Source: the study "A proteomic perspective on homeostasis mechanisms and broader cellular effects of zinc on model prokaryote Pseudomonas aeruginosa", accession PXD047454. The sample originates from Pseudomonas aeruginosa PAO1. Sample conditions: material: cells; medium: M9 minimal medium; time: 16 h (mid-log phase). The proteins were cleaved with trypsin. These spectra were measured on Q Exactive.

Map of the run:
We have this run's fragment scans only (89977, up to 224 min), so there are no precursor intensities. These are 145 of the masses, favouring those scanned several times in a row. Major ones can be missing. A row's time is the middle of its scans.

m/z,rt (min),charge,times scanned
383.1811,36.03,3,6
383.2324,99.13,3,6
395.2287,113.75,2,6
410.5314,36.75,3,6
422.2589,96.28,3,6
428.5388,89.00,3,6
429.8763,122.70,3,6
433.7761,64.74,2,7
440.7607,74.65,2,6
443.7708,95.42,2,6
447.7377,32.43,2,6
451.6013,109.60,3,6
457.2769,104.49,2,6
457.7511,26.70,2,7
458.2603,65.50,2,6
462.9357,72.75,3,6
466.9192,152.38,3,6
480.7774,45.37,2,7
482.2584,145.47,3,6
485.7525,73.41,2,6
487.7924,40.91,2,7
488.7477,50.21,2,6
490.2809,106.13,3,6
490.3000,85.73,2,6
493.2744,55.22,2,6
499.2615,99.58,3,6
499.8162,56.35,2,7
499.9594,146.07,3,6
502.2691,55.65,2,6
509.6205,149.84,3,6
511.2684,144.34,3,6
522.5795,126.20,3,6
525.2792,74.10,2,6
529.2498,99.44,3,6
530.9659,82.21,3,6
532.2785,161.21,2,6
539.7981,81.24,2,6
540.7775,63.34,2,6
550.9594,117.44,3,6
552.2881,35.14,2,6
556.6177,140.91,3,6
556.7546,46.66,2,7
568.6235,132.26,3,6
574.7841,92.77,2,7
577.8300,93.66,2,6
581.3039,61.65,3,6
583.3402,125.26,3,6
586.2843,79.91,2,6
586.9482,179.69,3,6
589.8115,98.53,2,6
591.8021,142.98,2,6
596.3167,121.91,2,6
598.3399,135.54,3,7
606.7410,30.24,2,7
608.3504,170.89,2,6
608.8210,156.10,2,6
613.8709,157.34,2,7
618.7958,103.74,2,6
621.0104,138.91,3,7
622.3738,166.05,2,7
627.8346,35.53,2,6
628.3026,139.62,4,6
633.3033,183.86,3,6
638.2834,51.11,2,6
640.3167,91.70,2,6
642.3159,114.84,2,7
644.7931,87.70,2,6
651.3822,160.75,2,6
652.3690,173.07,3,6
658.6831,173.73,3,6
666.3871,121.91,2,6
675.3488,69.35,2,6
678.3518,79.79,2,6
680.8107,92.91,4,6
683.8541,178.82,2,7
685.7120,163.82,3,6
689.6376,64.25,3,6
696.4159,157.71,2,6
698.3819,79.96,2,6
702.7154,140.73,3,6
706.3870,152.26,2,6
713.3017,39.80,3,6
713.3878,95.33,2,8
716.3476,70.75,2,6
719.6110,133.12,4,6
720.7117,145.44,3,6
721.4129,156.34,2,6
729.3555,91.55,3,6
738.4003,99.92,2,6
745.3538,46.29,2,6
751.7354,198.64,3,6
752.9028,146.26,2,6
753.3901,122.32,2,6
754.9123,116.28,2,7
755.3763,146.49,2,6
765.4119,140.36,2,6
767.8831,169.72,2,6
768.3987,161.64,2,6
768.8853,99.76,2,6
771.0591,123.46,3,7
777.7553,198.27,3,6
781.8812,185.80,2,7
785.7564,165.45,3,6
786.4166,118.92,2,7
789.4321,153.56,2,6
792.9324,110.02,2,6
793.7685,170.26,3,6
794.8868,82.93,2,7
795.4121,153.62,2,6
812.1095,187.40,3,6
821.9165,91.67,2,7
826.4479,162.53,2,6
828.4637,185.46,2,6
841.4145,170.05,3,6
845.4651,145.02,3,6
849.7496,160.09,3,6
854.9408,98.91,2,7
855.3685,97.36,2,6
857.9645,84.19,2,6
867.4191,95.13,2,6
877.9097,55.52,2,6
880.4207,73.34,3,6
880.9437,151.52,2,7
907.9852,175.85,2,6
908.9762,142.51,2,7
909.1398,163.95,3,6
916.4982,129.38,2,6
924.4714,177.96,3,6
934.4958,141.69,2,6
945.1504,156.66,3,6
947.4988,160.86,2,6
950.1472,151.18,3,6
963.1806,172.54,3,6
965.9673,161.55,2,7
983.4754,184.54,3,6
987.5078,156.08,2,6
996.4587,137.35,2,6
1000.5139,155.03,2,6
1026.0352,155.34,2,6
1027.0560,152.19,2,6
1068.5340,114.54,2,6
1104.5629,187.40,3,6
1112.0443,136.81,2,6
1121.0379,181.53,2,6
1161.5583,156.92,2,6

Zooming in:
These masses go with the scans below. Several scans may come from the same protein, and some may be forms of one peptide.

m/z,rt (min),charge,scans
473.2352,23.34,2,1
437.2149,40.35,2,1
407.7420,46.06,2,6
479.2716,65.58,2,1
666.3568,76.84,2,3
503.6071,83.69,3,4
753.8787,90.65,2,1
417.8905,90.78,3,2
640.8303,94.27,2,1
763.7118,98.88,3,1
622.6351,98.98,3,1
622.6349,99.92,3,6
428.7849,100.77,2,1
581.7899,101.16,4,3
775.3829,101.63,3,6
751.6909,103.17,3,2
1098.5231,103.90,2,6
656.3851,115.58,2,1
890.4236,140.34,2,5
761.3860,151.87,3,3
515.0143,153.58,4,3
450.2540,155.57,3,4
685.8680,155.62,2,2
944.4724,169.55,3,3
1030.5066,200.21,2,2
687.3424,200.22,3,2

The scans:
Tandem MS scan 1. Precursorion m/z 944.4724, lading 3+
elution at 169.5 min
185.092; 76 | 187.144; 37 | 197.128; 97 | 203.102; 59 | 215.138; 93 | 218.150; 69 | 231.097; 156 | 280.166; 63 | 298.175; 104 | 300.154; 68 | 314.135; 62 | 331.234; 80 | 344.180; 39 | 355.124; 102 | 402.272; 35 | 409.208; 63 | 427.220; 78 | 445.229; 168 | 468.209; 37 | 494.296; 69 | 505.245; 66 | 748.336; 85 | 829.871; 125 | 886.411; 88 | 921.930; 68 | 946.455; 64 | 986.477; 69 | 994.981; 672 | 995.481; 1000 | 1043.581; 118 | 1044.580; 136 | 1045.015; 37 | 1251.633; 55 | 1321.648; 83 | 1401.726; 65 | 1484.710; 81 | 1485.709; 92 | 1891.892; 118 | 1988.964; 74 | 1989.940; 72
Ranked matches:
1. ITTEIADVPPFYYAEAYHQQYLAK - 90%
Ions assigned: [(218.150, "y2"), (331.234, "y3"), (494.296, "y4"), (1321.648, "y11"), (1484.710, "y12"), (1891.892, "y15"), (946.455, "y15++"), (1988.964, "y16"), (994.981, "y16++"), (215.138, "b2"), (445.229, "b4"), (986.477, "y16-NH3++"), (197.128, "b2-H2O"), (298.175, "b3-H2O"), (427.220, "b4-H2O"), (187.144, "a2"), (185.092, "internal-TT-H2O"), (203.102, "internal-TT"), (231.097, "internal-TE"), (300.154, "internal-IAD"), (344.180, "internal-TEI"), (409.208, "internal-DVPP"), (505.245, "internal-PPFY"), (995.481, "y16++ M+1"), (1485.709, "y12 M+1")]

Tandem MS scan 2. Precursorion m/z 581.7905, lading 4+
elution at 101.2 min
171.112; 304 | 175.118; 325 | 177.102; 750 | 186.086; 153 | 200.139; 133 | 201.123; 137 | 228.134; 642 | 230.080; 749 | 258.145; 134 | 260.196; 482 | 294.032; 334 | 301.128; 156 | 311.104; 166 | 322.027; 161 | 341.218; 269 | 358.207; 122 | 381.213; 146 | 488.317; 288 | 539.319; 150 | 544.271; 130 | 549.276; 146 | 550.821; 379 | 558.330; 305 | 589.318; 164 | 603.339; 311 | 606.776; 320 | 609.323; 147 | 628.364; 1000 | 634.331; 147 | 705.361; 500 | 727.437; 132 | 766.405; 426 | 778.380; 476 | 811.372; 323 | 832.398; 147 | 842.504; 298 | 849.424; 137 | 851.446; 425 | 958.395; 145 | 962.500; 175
Ranked matches:
1. KVLESAVANAEHNEGADVDDLK - 90%
Ions assigned: [(260.196, "y2"), (589.318, "y5"), (832.398, "y8"), (606.776, "y11++"), (628.364, "b6"), (727.437, "b7"), (539.319, "b5-H2O"), (258.145, "internal-SAV")]

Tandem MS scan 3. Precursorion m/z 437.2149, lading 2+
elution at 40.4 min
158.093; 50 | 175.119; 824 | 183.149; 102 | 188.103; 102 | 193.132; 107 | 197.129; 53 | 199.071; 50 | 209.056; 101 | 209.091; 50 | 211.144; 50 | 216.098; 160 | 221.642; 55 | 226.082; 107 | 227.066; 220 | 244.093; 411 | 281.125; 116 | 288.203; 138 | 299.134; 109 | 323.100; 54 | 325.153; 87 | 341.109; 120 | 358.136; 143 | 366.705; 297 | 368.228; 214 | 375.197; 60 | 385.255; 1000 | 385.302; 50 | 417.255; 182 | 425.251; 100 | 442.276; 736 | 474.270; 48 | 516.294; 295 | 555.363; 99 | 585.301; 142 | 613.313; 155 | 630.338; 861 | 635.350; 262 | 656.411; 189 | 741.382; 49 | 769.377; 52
Ranked matches:
1. DQNMPLR - 99%
Ions assigned: [(175.119, "y1"), (288.203, "y2"), (385.255, "y3"), (516.294, "y4"), (630.338, "y5"), (244.093, "b2"), (358.136, "b3"), (158.093, "y1-NH3"), (368.228, "y3-NH3"), (613.313, "y5-NH3"), (226.082, "b2-H2O"), (227.066, "b2-NH3"), (341.109, "b3-NH3"), (216.098, "a2"), (183.149, "internal-PL-CO"), (211.144, "internal-PL")]

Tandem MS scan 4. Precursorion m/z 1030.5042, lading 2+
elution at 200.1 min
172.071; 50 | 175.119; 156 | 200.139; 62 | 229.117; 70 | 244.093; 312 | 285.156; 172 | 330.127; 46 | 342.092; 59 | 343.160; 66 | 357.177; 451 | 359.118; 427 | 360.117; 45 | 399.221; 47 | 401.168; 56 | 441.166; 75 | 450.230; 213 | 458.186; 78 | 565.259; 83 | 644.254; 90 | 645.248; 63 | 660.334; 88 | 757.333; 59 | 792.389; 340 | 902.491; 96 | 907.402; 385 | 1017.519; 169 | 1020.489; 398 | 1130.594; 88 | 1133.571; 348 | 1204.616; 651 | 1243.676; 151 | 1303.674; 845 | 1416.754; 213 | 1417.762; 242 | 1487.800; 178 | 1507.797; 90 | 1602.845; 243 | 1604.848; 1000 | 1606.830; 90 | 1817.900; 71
Ranked matches:
1. DQDVDAIVALIDQVDSSTR - 90%
Ions assigned: [(175.119, "y1"), (450.230, "y4"), (565.259, "y5"), (792.389, "y7"), (907.402, "y8"), (1020.489, "y9"), (1133.571, "y10"), (1204.616, "y11"), (1303.674, "y12"), (1416.754, "y13"), (1487.800, "y14"), (1602.845, "y15"), (244.093, "b2"), (359.118, "b3"), (458.186, "b4"), (644.254, "b6"), (757.333, "b7"), (342.092, "b3-NH3"), (441.166, "b4-NH3"), (229.117, "internal-ID"), (330.127, "internal-DVD"), (343.160, "internal-QDV"), (357.177, "internal-IDQ"), (399.221, "internal-VDAI"), (401.168, "internal-DVDA"), (1417.762, "y13 M+1")]

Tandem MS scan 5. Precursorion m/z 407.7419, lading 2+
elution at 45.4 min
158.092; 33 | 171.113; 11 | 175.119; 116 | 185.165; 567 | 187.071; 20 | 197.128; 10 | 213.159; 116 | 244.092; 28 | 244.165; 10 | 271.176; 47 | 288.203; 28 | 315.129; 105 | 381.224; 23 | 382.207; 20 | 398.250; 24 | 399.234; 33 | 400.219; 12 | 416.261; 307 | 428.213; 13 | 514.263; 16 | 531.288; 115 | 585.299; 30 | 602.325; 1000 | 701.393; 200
Ranked matches:
1. LVADQIR - 98%
Ions assigned: [(175.119, "y1"), (288.203, "y2"), (416.261, "y3"), (531.288, "y4"), (602.325, "y5"), (701.393, "y6"), (213.159, "b2"), (158.092, "y1-NH3"), (271.176, "y2-NH3"), (398.250, "y3-H2O"), (514.263, "y4-NH3"), (585.299, "y5-NH3"), (185.165, "a2"), (171.113, "internal-VA"), (187.071, "internal-AD"), (244.092, "internal-DQ"), (315.129, "internal-ADQ"), (428.213, "internal-ADQI")]

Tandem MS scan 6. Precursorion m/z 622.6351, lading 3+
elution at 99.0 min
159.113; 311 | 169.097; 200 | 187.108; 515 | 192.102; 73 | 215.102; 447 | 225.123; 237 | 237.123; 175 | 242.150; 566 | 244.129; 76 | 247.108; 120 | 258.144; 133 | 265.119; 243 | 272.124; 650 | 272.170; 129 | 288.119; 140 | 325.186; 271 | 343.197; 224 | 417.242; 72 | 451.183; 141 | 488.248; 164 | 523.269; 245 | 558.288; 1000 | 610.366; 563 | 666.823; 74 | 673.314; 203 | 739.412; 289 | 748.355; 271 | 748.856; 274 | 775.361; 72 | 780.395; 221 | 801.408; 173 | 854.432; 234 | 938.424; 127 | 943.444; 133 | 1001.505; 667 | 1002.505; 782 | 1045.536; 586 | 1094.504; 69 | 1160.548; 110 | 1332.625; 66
Ranked matches:
1. VDGVYTADPFKDPNAEK - 99%
Ions assigned: [(558.288, "y5"), (673.314, "y6"), (801.408, "y7"), (1045.536, "y9"), (523.269, "y9++"), (1160.548, "y10"), (1332.625, "y12"), (666.823, "y12++"), (748.355, "y13++"), (215.102, "b2"), (272.124, "b3"), (258.144, "y2-H2O"), (187.108, "a2"), (244.129, "a3"), (237.123, "internal-YT-CO"), (247.108, "internal-YT-H2O"), (265.119, "internal-YT"), (288.119, "internal-TAD"), (451.183, "internal-YTAD"), (488.248, "internal-DPFK"), (748.856, "y13++ M+1")]
Likely co-fragmented peptide: LQFDEPVAAPR (2+, m/z 621.83): b2 242.150, y2 272.170, y6 610.366, y7 739.412, y8 854.432, y9 1001.505

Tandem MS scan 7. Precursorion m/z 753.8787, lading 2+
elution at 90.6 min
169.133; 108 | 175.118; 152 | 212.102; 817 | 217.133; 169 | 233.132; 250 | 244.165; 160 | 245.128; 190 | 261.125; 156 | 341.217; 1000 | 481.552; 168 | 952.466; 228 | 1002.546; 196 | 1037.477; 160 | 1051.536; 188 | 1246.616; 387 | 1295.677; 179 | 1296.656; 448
Ranked matches:
1. PNPFVEEAGPQPPK - 90%
Ions assigned: [(244.165, "y2"), (341.217, "y3"), (952.466, "y9"), (1051.536, "y10"), (1295.677, "y12"), (212.102, "b2"), (217.133, "internal-PF-CO"), (245.128, "internal-PF")]

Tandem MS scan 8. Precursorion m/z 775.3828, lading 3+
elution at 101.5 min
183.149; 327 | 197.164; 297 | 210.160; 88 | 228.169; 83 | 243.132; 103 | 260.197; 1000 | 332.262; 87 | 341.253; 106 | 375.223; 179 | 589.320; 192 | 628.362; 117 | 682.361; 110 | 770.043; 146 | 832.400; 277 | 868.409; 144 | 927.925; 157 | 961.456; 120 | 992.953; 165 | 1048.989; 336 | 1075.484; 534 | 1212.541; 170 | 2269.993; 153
Same neutral mass as scan 2, at another charge and at about the same time. Shared peaks include that scan's b6, y2, y5 and y8.
Ranked matches:
1. KVLESAVANAEHNEGADVDDLK - 99%
Ions assigned: [(260.197, "y2"), (375.223, "y3"), (589.320, "y5"), (832.400, "y8"), (961.456, "y9"), (1075.484, "y10"), (1212.541, "y11"), (927.925, "y18++"), (1048.989, "y20++"), (228.169, "b2"), (341.253, "b3"), (628.362, "b6"), (682.361, "b13++"), (868.409, "b17++"), (210.160, "b2-H2O"), (243.132, "internal-LE")]

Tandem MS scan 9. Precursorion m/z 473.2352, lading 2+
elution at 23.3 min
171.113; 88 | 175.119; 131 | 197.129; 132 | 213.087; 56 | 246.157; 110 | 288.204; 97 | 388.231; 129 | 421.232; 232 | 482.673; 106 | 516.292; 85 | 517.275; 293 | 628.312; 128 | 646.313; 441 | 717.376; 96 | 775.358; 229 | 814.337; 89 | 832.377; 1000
Ranked matches:
1. IGEEEAAAR - 99%
Ions assigned: [(175.119, "y1"), (246.157, "y2"), (388.231, "y4"), (517.275, "y5"), (646.313, "y6"), (775.358, "y7"), (832.377, "y8"), (171.113, "b2"), (628.312, "y6-H2O")]

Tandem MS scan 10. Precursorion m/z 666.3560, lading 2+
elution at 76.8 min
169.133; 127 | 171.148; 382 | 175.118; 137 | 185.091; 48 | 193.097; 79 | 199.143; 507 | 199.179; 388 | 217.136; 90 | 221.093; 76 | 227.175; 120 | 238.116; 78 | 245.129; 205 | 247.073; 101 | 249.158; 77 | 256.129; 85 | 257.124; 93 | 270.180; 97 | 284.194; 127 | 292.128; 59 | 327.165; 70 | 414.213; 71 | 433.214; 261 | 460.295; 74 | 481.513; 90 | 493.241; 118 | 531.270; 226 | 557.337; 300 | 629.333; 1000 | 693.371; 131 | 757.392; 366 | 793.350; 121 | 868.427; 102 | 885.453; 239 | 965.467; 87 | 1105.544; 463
Ranked matches:
1. LLGYQQPVSGGGR - 99%
Ions assigned: [(175.118, "y1"), (433.214, "y5"), (629.333, "y7"), (757.392, "y8"), (885.453, "y9"), (1105.544, "y11"), (227.175, "b2"), (284.194, "b3"), (868.427, "y9-NH3"), (199.179, "a2"), (193.097, "internal-GY-CO"), (221.093, "internal-GY"), (257.124, "internal-QQ"), (292.128, "internal-YQ")]

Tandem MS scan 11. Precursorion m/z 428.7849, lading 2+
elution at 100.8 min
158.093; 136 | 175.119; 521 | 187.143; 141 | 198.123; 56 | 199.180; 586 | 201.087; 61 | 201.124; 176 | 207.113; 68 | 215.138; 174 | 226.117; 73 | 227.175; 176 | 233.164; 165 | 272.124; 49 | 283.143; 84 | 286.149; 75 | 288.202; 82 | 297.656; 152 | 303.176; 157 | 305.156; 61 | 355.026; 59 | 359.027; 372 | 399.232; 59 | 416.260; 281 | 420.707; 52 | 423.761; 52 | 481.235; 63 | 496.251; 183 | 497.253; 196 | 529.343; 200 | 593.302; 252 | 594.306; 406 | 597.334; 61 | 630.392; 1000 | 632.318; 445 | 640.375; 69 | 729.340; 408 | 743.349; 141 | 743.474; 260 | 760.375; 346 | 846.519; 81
Ranked matches:
1. ILTIIGAR - 90%
Ions assigned: [(175.119, "y1"), (303.176, "y3"), (416.260, "y4"), (529.343, "y5"), (630.392, "y6"), (743.474, "y7"), (227.175, "b2"), (158.093, "y1-NH3"), (286.149, "y3-NH3"), (399.232, "y4-NH3"), (199.180, "a2"), (187.143, "internal-LT-CO"), (215.138, "internal-LT")]

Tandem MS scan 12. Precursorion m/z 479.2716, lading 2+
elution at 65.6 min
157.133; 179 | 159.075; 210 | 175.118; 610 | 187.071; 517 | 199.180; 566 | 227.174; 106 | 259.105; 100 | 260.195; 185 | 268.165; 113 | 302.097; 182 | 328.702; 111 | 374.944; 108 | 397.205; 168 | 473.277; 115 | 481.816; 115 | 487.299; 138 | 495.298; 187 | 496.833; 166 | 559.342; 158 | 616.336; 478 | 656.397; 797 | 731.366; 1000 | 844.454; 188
Ranked matches:
1. ILDEGIAAR - 99%
Ions assigned: [(175.118, "y1"), (487.299, "y5"), (616.336, "y6"), (731.366, "y7"), (844.454, "y8"), (227.174, "b2"), (199.180, "a2"), (159.075, "internal-EG-CO"), (187.071, "internal-EG"), (302.097, "internal-DEG")]

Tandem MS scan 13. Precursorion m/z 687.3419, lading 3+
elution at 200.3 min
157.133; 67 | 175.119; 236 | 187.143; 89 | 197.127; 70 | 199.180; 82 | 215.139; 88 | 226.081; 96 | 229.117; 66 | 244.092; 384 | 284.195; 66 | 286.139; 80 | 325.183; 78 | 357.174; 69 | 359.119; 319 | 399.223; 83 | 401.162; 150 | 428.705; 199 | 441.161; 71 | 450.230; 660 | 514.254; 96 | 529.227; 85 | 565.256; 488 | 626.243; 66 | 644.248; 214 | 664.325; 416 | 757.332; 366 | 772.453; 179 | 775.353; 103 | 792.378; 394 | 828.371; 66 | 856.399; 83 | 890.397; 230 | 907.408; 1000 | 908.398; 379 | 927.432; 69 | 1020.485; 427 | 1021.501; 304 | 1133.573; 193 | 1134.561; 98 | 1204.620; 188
The same neutral mass as scan 4, in a different charge state and at about the same time. Recurring here: scan 4's y1, y4, y5, y7, y8, y9, y10 and y11.
Ranked matches:
1. DQDVDAIVALIDQVDSSTR - 99%
Ions assigned: [(175.119, "y1"), (450.230, "y4"), (565.256, "y5"), (664.325, "y6"), (792.378, "y7"), (907.408, "y8"), (1020.485, "y9"), (1133.573, "y10"), (1204.620, "y11"), (244.092, "b2"), (359.119, "b3"), (644.248, "b6"), (757.332, "b7"), (856.399, "b8"), (927.432, "b9"), (775.353, "y7-NH3"), (226.081, "b2-H2O"), (441.161, "b4-NH3"), (626.243, "b6-H2O"), (229.117, "internal-ID"), (284.195, "internal-AIV"), (286.139, "internal-VDA"), (357.174, "internal-IDQ"), (399.223, "internal-VDAI"), (401.162, "internal-DVDA")]

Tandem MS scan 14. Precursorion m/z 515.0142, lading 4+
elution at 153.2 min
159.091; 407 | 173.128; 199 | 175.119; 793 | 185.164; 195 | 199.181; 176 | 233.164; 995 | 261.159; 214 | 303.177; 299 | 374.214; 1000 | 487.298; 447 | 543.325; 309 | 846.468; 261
Ranked matches:
1. LDATFAGVRFSEMSGLAQR with an M+1 precursor - 60%
2. anything else - 40%
Ions assigned: [(175.119, "y1"), (303.177, "y2"), (374.214, "y3"), (487.298, "y4")]

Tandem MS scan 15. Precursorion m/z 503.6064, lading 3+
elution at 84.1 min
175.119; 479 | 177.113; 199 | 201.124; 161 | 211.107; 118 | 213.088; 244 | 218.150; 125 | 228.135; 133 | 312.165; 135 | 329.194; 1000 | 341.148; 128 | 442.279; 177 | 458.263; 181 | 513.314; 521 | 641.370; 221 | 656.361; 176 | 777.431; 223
Ranked matches:
1. KSELPTPDQALPGR - 99%
Ions assigned: [(175.119, "y1"), (329.194, "y3"), (442.279, "y4"), (513.314, "y5"), (641.370, "y6"), (458.263, "b4"), (656.361, "b6"), (312.165, "y3-NH3"), (213.088, "internal-PD"), (341.148, "internal-PDQ")]

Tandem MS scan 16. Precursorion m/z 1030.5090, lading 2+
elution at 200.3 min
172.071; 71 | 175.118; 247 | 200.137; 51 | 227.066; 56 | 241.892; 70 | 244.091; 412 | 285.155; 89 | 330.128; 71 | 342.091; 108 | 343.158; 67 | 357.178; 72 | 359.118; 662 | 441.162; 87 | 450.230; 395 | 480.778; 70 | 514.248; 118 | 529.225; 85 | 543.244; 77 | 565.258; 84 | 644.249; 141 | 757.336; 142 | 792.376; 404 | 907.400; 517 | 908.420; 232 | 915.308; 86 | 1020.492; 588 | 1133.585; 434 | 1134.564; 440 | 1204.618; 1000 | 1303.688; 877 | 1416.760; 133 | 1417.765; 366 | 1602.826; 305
The same neutral mass as scan 13, at another charge and at about the same time. Recurring here: that scan's y1, y4, y5, y7, y8, y9, y10 and y11.
Ranked matches:
1. DQDVDAIVALIDQVDSSTR - 99%
Ions assigned: [(175.118, "y1"), (450.230, "y4"), (565.258, "y5"), (792.376, "y7"), (907.400, "y8"), (1020.492, "y9"), (1133.585, "y10"), (1204.618, "y11"), (1303.688, "y12"), (1416.760, "y13"), (1602.826, "y15"), (244.091, "b2"), (359.118, "b3"), (644.249, "b6"), (757.336, "b7"), (227.066, "b2-NH3"), (342.091, "b3-NH3"), (441.162, "b4-NH3"), (330.128, "internal-DVD"), (343.158, "internal-QDV"), (357.178, "internal-IDQ")]

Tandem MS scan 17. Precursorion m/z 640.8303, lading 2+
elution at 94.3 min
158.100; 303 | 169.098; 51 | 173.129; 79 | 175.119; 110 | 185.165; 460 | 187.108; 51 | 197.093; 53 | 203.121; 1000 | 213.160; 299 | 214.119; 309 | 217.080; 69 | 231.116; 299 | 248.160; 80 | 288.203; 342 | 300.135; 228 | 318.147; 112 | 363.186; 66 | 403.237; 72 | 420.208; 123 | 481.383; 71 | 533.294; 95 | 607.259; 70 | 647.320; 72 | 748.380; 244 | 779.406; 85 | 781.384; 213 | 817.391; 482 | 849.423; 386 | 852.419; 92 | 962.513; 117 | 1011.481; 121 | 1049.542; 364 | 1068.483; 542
Ranked matches:
1. IVSEASSGFDIR - 95%
Ions assigned: [(175.119, "y1"), (288.203, "y2"), (781.384, "y7"), (852.419, "y8"), (213.160, "b2"), (185.165, "a2")]
Likely co-fragmented peptide: MVSITTNLGDTK (2+, m/z 640.33): b2 231.116, y2 248.160, b3 318.147, y3 363.186, y4 420.208, y5 533.294, y7 748.380, y9 962.513, y10 1049.542

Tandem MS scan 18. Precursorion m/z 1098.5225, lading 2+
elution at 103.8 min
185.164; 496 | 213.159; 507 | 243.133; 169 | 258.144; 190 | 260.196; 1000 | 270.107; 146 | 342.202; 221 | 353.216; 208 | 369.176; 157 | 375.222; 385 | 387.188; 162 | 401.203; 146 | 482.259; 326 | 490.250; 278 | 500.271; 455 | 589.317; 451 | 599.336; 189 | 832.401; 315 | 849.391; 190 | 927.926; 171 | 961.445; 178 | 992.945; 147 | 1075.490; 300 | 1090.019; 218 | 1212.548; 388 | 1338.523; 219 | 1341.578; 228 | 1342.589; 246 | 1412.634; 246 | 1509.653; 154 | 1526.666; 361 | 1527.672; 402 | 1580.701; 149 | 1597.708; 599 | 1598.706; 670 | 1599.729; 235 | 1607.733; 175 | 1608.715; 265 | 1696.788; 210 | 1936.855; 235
Relative to scan 8, the neutral mass is about 128.10 Da lighter. Shared peaks include scan 8's y2, y3, y5, y8, y9, y10, y11 and y18++. Shifted by that mass: that scan's b3 to 213.159 (b2 here), b6 to 500.271 (b5 here).
Ranked matches:
1. VLESAVANAEHNEGADVDDLK - 99%
Ions assigned: [(260.196, "y2"), (375.222, "y3"), (490.250, "y4"), (589.317, "y5"), (832.401, "y8"), (961.445, "y9"), (1075.490, "y10"), (1212.548, "y11"), (1341.578, "y12"), (1412.634, "y13"), (1526.666, "y14"), (1597.708, "y15"), (1696.788, "y16"), (927.926, "y18++"), (213.159, "b2"), (342.202, "b3"), (500.271, "b5"), (599.336, "b6"), (1607.733, "b16"), (1936.855, "b19"), (1509.653, "y14-NH3"), (482.259, "b5-H2O"), (185.164, "a2"), (1090.019, "precursor-NH3++"), (243.133, "internal-LE"), (258.144, "internal-SAV"), (387.188, "internal-ESAV"), (401.203, "internal-LESA"), (1342.589, "y12 M+1"), (1527.672, "y14 M+1"), (1598.706, "y15 M+1")]

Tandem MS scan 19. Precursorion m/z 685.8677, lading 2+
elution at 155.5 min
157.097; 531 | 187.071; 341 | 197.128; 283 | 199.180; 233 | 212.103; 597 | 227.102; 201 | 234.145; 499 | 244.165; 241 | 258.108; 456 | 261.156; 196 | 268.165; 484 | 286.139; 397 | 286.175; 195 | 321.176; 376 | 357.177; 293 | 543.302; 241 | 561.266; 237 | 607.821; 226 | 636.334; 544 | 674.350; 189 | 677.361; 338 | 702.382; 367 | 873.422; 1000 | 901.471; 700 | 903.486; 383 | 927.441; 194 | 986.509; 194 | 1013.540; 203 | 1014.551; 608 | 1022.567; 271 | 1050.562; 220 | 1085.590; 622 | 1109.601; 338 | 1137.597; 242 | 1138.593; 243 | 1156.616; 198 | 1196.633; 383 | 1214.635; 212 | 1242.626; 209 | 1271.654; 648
Ranked matches: no confident match

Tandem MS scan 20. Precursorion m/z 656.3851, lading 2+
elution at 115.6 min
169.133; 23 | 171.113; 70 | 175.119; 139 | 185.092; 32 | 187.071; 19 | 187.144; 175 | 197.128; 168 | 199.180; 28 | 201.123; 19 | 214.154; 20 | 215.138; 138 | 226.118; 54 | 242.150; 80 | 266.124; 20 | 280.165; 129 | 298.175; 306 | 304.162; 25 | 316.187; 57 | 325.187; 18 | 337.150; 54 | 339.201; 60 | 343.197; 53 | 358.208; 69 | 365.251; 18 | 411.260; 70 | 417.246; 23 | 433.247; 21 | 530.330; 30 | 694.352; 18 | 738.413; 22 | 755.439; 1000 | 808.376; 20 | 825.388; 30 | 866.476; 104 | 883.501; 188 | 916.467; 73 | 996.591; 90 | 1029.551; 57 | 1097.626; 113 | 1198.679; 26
Ranked matches:
1. LTTLQPQLLER - 99%
Ions assigned: [(175.119, "y1"), (304.162, "y2"), (417.246, "y3"), (530.330, "y4"), (755.439, "y6"), (883.501, "y7"), (996.591, "y8"), (1097.626, "y9"), (1198.679, "y10"), (215.138, "b2"), (316.187, "b3"), (738.413, "y6-NH3"), (866.476, "y7-NH3"), (433.247, "y7-H2O++"), (197.128, "b2-H2O"), (298.175, "b3-H2O"), (411.260, "b4-H2O"), (187.144, "a2"), (214.154, "internal-LQ-CO"), (226.118, "internal-QP"), (242.150, "internal-LQ"), (325.187, "internal-TLQ-H2O"), (339.201, "internal-LQP"), (343.197, "internal-TLQ")]

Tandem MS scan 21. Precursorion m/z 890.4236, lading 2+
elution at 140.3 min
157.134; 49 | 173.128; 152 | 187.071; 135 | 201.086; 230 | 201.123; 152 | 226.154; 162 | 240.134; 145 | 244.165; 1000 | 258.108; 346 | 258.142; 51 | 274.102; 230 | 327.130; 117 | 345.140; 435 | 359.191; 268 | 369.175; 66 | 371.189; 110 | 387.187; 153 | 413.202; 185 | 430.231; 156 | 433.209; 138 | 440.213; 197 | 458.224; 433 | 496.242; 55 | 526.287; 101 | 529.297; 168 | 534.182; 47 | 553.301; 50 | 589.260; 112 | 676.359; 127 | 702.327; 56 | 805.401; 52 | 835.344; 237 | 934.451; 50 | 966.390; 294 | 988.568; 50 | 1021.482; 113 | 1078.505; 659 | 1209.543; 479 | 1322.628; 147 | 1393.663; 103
Ranked matches:
1. LSGEALMGSEEFGIDPK - 99%
Ions assigned: [(244.165, "y2"), (359.191, "y3"), (529.297, "y5"), (676.359, "y6"), (805.401, "y7"), (934.451, "y8"), (1021.482, "y9"), (1078.505, "y10"), (1209.543, "y11"), (1322.628, "y12"), (1393.663, "y13"), (201.123, "b2"), (258.142, "b3"), (387.187, "b4"), (458.224, "b5"), (226.154, "y2-H2O"), (240.134, "b3-H2O"), (369.175, "b4-H2O"), (440.213, "b5-H2O"), (553.301, "b6-H2O"), (173.128, "a2"), (430.231, "a5"), (187.071, "internal-GE"), (201.086, "internal-EA"), (258.108, "internal-GEA"), (274.102, "internal-SGE"), (345.140, "internal-SGEA"), (371.189, "internal-GEAL"), (433.209, "internal-FGID")]

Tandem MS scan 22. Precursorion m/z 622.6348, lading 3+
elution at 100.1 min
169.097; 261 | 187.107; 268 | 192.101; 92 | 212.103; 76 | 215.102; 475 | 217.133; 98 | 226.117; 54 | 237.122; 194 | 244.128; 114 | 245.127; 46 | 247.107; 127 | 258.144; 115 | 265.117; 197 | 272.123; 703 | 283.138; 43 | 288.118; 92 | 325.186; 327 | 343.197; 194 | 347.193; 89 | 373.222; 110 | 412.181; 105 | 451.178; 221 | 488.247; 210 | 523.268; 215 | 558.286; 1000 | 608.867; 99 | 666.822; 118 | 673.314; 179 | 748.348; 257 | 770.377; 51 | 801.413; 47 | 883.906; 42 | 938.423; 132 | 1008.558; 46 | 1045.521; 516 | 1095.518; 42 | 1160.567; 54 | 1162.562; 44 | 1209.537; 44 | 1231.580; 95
The same precursor as scan 6. Recurring here: scan 6's y5, y6, y7, y9, y9++, y10, y12++ and y13++.
Ranked matches:
1. VDGVYTADPFKDPNAEK - 99%
Ions assigned: [(347.193, "y3"), (558.286, "y5"), (673.314, "y6"), (801.413, "y7"), (1045.521, "y9"), (523.268, "y9++"), (1160.567, "y10"), (1231.580, "y11"), (666.822, "y12++"), (748.348, "y13++"), (883.906, "y16++"), (215.102, "b2"), (272.123, "b3"), (258.144, "y2-H2O"), (187.107, "a2"), (244.128, "a3"), (212.103, "internal-PN"), (217.133, "internal-PF-CO"), (237.122, "internal-YT-CO"), (245.127, "internal-PF"), (247.107, "internal-YT-H2O"), (265.117, "internal-YT"), (283.138, "internal-PNA"), (288.118, "internal-TAD"), (373.222, "internal-PFK"), (412.181, "internal-PNAE"), (451.178, "internal-YTAD"), (488.247, "internal-DPFK")]

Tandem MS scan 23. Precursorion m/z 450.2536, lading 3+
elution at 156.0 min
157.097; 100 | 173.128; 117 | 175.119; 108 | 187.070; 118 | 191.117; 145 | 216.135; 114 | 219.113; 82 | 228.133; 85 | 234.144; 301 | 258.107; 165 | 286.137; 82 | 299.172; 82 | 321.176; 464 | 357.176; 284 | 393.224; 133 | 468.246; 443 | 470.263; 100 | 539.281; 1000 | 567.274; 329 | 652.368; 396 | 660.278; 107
Ranked matches:
1. VGEALNLLAFSSK - 99%
Ions assigned: [(234.144, "y2"), (321.176, "y3"), (468.246, "y4"), (539.281, "y5"), (652.368, "y6"), (157.097, "b2"), (286.137, "b3"), (357.176, "b4"), (470.263, "b5"), (216.135, "y2-H2O"), (567.274, "b6-NH3"), (187.070, "internal-GE"), (191.117, "internal-AF-CO"), (219.113, "internal-AF"), (228.133, "internal-LN"), (258.107, "internal-GEA"), (299.172, "internal-ALN")]

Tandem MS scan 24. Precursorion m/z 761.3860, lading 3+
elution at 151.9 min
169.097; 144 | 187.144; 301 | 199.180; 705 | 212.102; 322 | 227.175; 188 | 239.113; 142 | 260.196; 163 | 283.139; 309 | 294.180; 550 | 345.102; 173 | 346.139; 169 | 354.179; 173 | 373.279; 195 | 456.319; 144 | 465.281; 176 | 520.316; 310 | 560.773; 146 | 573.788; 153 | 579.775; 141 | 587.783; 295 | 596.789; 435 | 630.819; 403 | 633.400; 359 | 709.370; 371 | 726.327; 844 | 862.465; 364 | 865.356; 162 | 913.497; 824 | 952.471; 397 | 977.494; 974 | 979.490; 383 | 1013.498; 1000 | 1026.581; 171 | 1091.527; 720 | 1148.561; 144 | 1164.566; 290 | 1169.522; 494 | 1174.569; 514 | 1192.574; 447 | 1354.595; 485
Ranked matches: not identified

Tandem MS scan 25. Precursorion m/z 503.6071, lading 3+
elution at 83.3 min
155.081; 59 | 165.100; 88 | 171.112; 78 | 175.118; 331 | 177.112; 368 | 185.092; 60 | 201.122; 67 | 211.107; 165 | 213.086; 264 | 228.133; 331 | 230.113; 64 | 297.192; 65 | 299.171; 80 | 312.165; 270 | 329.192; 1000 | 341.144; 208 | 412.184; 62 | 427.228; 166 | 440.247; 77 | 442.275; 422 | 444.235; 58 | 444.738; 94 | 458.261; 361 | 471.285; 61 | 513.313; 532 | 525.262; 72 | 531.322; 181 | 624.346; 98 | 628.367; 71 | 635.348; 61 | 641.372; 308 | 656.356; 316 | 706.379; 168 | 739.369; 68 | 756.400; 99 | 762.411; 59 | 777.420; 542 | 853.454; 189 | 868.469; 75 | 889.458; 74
The same precursor as scan 15. The peaks in common include that scan's b4, b6, y1, y3, y4, y5 and y6.
Ranked matches:
1. KSELPTPDQALPGR - 99%
Ions assigned: [(175.118, "y1"), (329.192, "y3"), (165.100, "y3++"), (442.275, "y4"), (513.313, "y5"), (641.372, "y6"), (756.400, "y7"), (853.454, "y8"), (427.228, "y8++"), (458.261, "b4"), (656.356, "b6"), (312.165, "y3-NH3"), (624.346, "y6-NH3"), (739.369, "y7-NH3"), (440.247, "b4-H2O"), (525.262, "b10-H2O++"), (628.367, "a6"), (155.081, "internal-PG"), (185.092, "internal-PD-CO"), (213.086, "internal-PD"), (341.144, "internal-PDQ"), (412.184, "internal-PDQA")]

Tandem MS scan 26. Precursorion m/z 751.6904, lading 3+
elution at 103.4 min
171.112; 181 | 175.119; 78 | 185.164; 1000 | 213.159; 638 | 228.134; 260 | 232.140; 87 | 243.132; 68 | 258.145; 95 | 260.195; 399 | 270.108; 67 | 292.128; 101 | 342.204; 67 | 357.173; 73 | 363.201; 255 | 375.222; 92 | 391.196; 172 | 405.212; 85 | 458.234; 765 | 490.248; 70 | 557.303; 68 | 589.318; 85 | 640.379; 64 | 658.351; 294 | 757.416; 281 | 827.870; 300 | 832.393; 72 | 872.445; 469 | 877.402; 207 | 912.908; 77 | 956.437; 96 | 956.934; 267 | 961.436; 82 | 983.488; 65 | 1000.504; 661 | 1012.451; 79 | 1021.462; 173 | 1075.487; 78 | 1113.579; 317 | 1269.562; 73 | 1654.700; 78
Against scan 18, this peptide measures about 57.02 Da heavier. Shared peaks include scan 18's b3, y2, y3, y4, y5, y8, y9 and y10. Moved by the same mass, divided by the ion's charge: scan 18's y11 to 1269.562, y15 to 1654.700, y18++ to 956.437.
Ranked matches:
1. VLESAVANAEH(+57.02)NEGADVDDLK - 90%
Ions assigned: [(260.195, "y2"), (375.222, "y3"), (490.248, "y4"), (589.318, "y5"), (832.393, "y8"), (961.436, "y9"), (1075.487, "y10"), (1269.562, "y11"), (1654.700, "y15"), (827.870, "y15++"), (877.402, "y16++"), (912.908, "y17++"), (956.437, "y18++"), (213.159, "b2"), (342.204, "b3"), (1012.451, "y19-NH3++"), (185.164, "a2"), (171.112, "internal-AV"), (243.132, "internal-LE"), (258.145, "internal-SAV")]

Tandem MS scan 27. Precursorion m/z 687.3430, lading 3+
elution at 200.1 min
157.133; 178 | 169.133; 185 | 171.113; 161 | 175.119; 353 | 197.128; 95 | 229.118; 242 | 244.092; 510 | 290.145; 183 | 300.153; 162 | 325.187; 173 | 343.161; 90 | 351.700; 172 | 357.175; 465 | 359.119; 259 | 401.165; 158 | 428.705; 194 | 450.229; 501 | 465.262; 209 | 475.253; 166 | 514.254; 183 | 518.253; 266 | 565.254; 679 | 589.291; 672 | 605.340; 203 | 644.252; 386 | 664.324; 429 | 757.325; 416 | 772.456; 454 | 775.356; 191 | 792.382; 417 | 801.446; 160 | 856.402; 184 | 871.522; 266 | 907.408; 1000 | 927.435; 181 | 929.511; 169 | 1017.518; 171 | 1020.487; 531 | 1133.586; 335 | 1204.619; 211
The same precursor as scan 13 and at about the same time. Shared peaks include scan 13's y4, y5, y6, y7, y8, y9, y10 and y11.
Ranked matches:
1. DQDVDAIVALIDQVDSSTR - 99%
Ions assigned: [(175.119, "y1"), (450.229, "y4"), (565.254, "y5"), (664.324, "y6"), (792.382, "y7"), (907.408, "y8"), (1020.487, "y9"), (1133.586, "y10"), (1204.619, "y11"), (244.092, "b2"), (359.119, "b3"), (644.252, "b6"), (856.402, "b8"), (927.435, "b9"), (775.356, "y7-NH3"), (229.118, "internal-ID"), (300.153, "internal-DAI"), (343.161, "internal-QDV"), (357.175, "internal-IDQ"), (401.165, "internal-DVDA")]
Likely co-fragmented peptide: LGHTPVPVQLAIGAEENFVGQVDLIK (4+, m/z 686.88): b2 171.113, b6 605.340, y7 772.456, y8 871.522, b9 929.511

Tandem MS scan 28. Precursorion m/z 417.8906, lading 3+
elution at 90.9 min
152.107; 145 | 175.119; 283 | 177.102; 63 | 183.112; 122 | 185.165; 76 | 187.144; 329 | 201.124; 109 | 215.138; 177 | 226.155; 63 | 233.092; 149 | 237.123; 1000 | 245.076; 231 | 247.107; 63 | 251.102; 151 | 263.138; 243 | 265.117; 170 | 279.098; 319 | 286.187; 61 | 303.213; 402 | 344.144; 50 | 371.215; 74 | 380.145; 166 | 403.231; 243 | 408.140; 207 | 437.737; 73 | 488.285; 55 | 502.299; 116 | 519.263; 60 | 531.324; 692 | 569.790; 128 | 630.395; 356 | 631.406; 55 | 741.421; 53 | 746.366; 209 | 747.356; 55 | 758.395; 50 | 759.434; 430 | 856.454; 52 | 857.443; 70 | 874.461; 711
Ranked matches:
1. LTYDEVLDRK - 99%
Ions assigned: [(303.213, "y2"), (531.324, "y4"), (630.395, "y5"), (759.434, "y6"), (874.461, "y7"), (437.737, "y7++"), (519.263, "y8++"), (569.790, "y9++"), (215.138, "b2"), (286.187, "y2-NH3"), (741.421, "y6-H2O"), (371.215, "y6-H2O++"), (856.454, "y7-H2O"), (857.443, "y7-NH3"), (187.144, "a2"), (237.123, "internal-TY-CO"), (245.076, "internal-DE"), (247.107, "internal-TY-H2O"), (251.102, "internal-YD-CO"), (265.117, "internal-TY"), (279.098, "internal-YD"), (344.144, "internal-DEV"), (380.145, "internal-TYD"), (408.140, "internal-YDE")]

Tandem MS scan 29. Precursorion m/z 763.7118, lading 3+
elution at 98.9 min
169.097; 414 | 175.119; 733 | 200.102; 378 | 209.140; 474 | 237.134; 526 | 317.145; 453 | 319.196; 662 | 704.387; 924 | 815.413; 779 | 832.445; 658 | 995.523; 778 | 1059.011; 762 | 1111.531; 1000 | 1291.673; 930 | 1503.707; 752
Ranked matches: unidentified

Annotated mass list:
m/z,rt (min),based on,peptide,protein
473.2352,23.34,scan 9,IGEEEAAAR,Probable 3-hydroxyacyl-CoA dehydrogenase (Q9HU01)
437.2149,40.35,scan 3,DQNMPLR,pyrH
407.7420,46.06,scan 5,LVADQIR,rplV
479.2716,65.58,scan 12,ILDEGIAAR,Probable 3-hydroxyacyl-CoA dehydrogenase (Q9HU01)
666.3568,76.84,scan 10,LLGYQQPVSGGGR,3-isopropylmalate dehydratase (Q9HYV4)
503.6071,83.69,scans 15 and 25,KSELPTPDQALPGR,msrA
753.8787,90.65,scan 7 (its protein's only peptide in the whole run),PNPFVEEAGPQPPK,Pilus assembly protein PilZ (Q9HYP3) (rests on one peptide)
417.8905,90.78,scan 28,LTYDEVLDRK,pyrH
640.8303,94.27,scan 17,IVSEASSGFDIR,3-isopropylmalate dehydratase (Q9HYV4)
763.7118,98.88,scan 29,unknown,-
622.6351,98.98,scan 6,VDGVYTADPFKDPNAEK,pyrH
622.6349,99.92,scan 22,VDGVYTADPFKDPNAEK,pyrH
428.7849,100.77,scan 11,ILTIIGAR,-
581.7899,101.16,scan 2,KVLESAVANAEHNEGADVDDLK,rplV
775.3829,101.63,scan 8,KVLESAVANAEHNEGADVDDLK,rplV
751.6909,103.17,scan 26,VLESAVANAEH(+57.02)NEGADVDDLK,rplV
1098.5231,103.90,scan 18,VLESAVANAEHNEGADVDDLK,rplV
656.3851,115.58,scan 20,LTTLQPQLLER,darP
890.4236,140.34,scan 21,LSGEALMGSEEFGIDPK,pyrH
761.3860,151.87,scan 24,unknown,-
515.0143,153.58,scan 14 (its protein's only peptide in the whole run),LDATFAGVRFSEMSGLAQR with an M+1 precursor (uncertain),"Pilus assembly protein PilZ (Q9HYP3), if the peptide is right (rests on one peptide)"
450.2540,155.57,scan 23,VGEALNLLAFSSK,rplV
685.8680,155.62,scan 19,unknown,-
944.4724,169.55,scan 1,ITTEIADVPPFYYAEAYHQQYLAK,msrA
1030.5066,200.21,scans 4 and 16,DQDVDAIVALIDQVDSSTR,darP
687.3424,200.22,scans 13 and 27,DQDVDAIVALIDQVDSSTR,darP

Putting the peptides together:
- Scans 1, 15 and 25: 2 peptides of Peptide methionine sulfoxide reductase MsrA (msrA, Q9HUF1). These scans cover residues 11-24 and 175-198 of its 215 residues.
- Scans 2, 5, 8, 18, 23 and 26: 4 peptides of Large ribosomal subunit protein uL22 (rplV, Q9HWE0). These scans cover residues 19-25, 29-41 and 49-70 of its 110 residues.
- Scans 3, 6, 21, 22 and 28: 4 peptides of Uridylate kinase (pyrH, O82852). These scans cover residues 19-35, 170-186, 190-199 and 213-219 of its 245 residues.
- Scans 4, 13, 16, 20 and 27: 2 peptides of Dual-action ribosomal maturation protein DarP (darP, Q9HVU8). These scans cover residues 33-43 and 79-97 of its 174 residues.
- Scans 9 and 12: 2 peptides of Probable 3-hydroxyacyl-CoA dehydrogenase (PA5188, Q9HU01). These scans cover residues 63-71 and 332-340 of its 411 residues.
- Scans 10 and 17: 2 peptides of 3-isopropylmalate dehydratase (PA3289, Q9HYV4). These scans cover residues 32-44 and 124-135 of its 137 residues.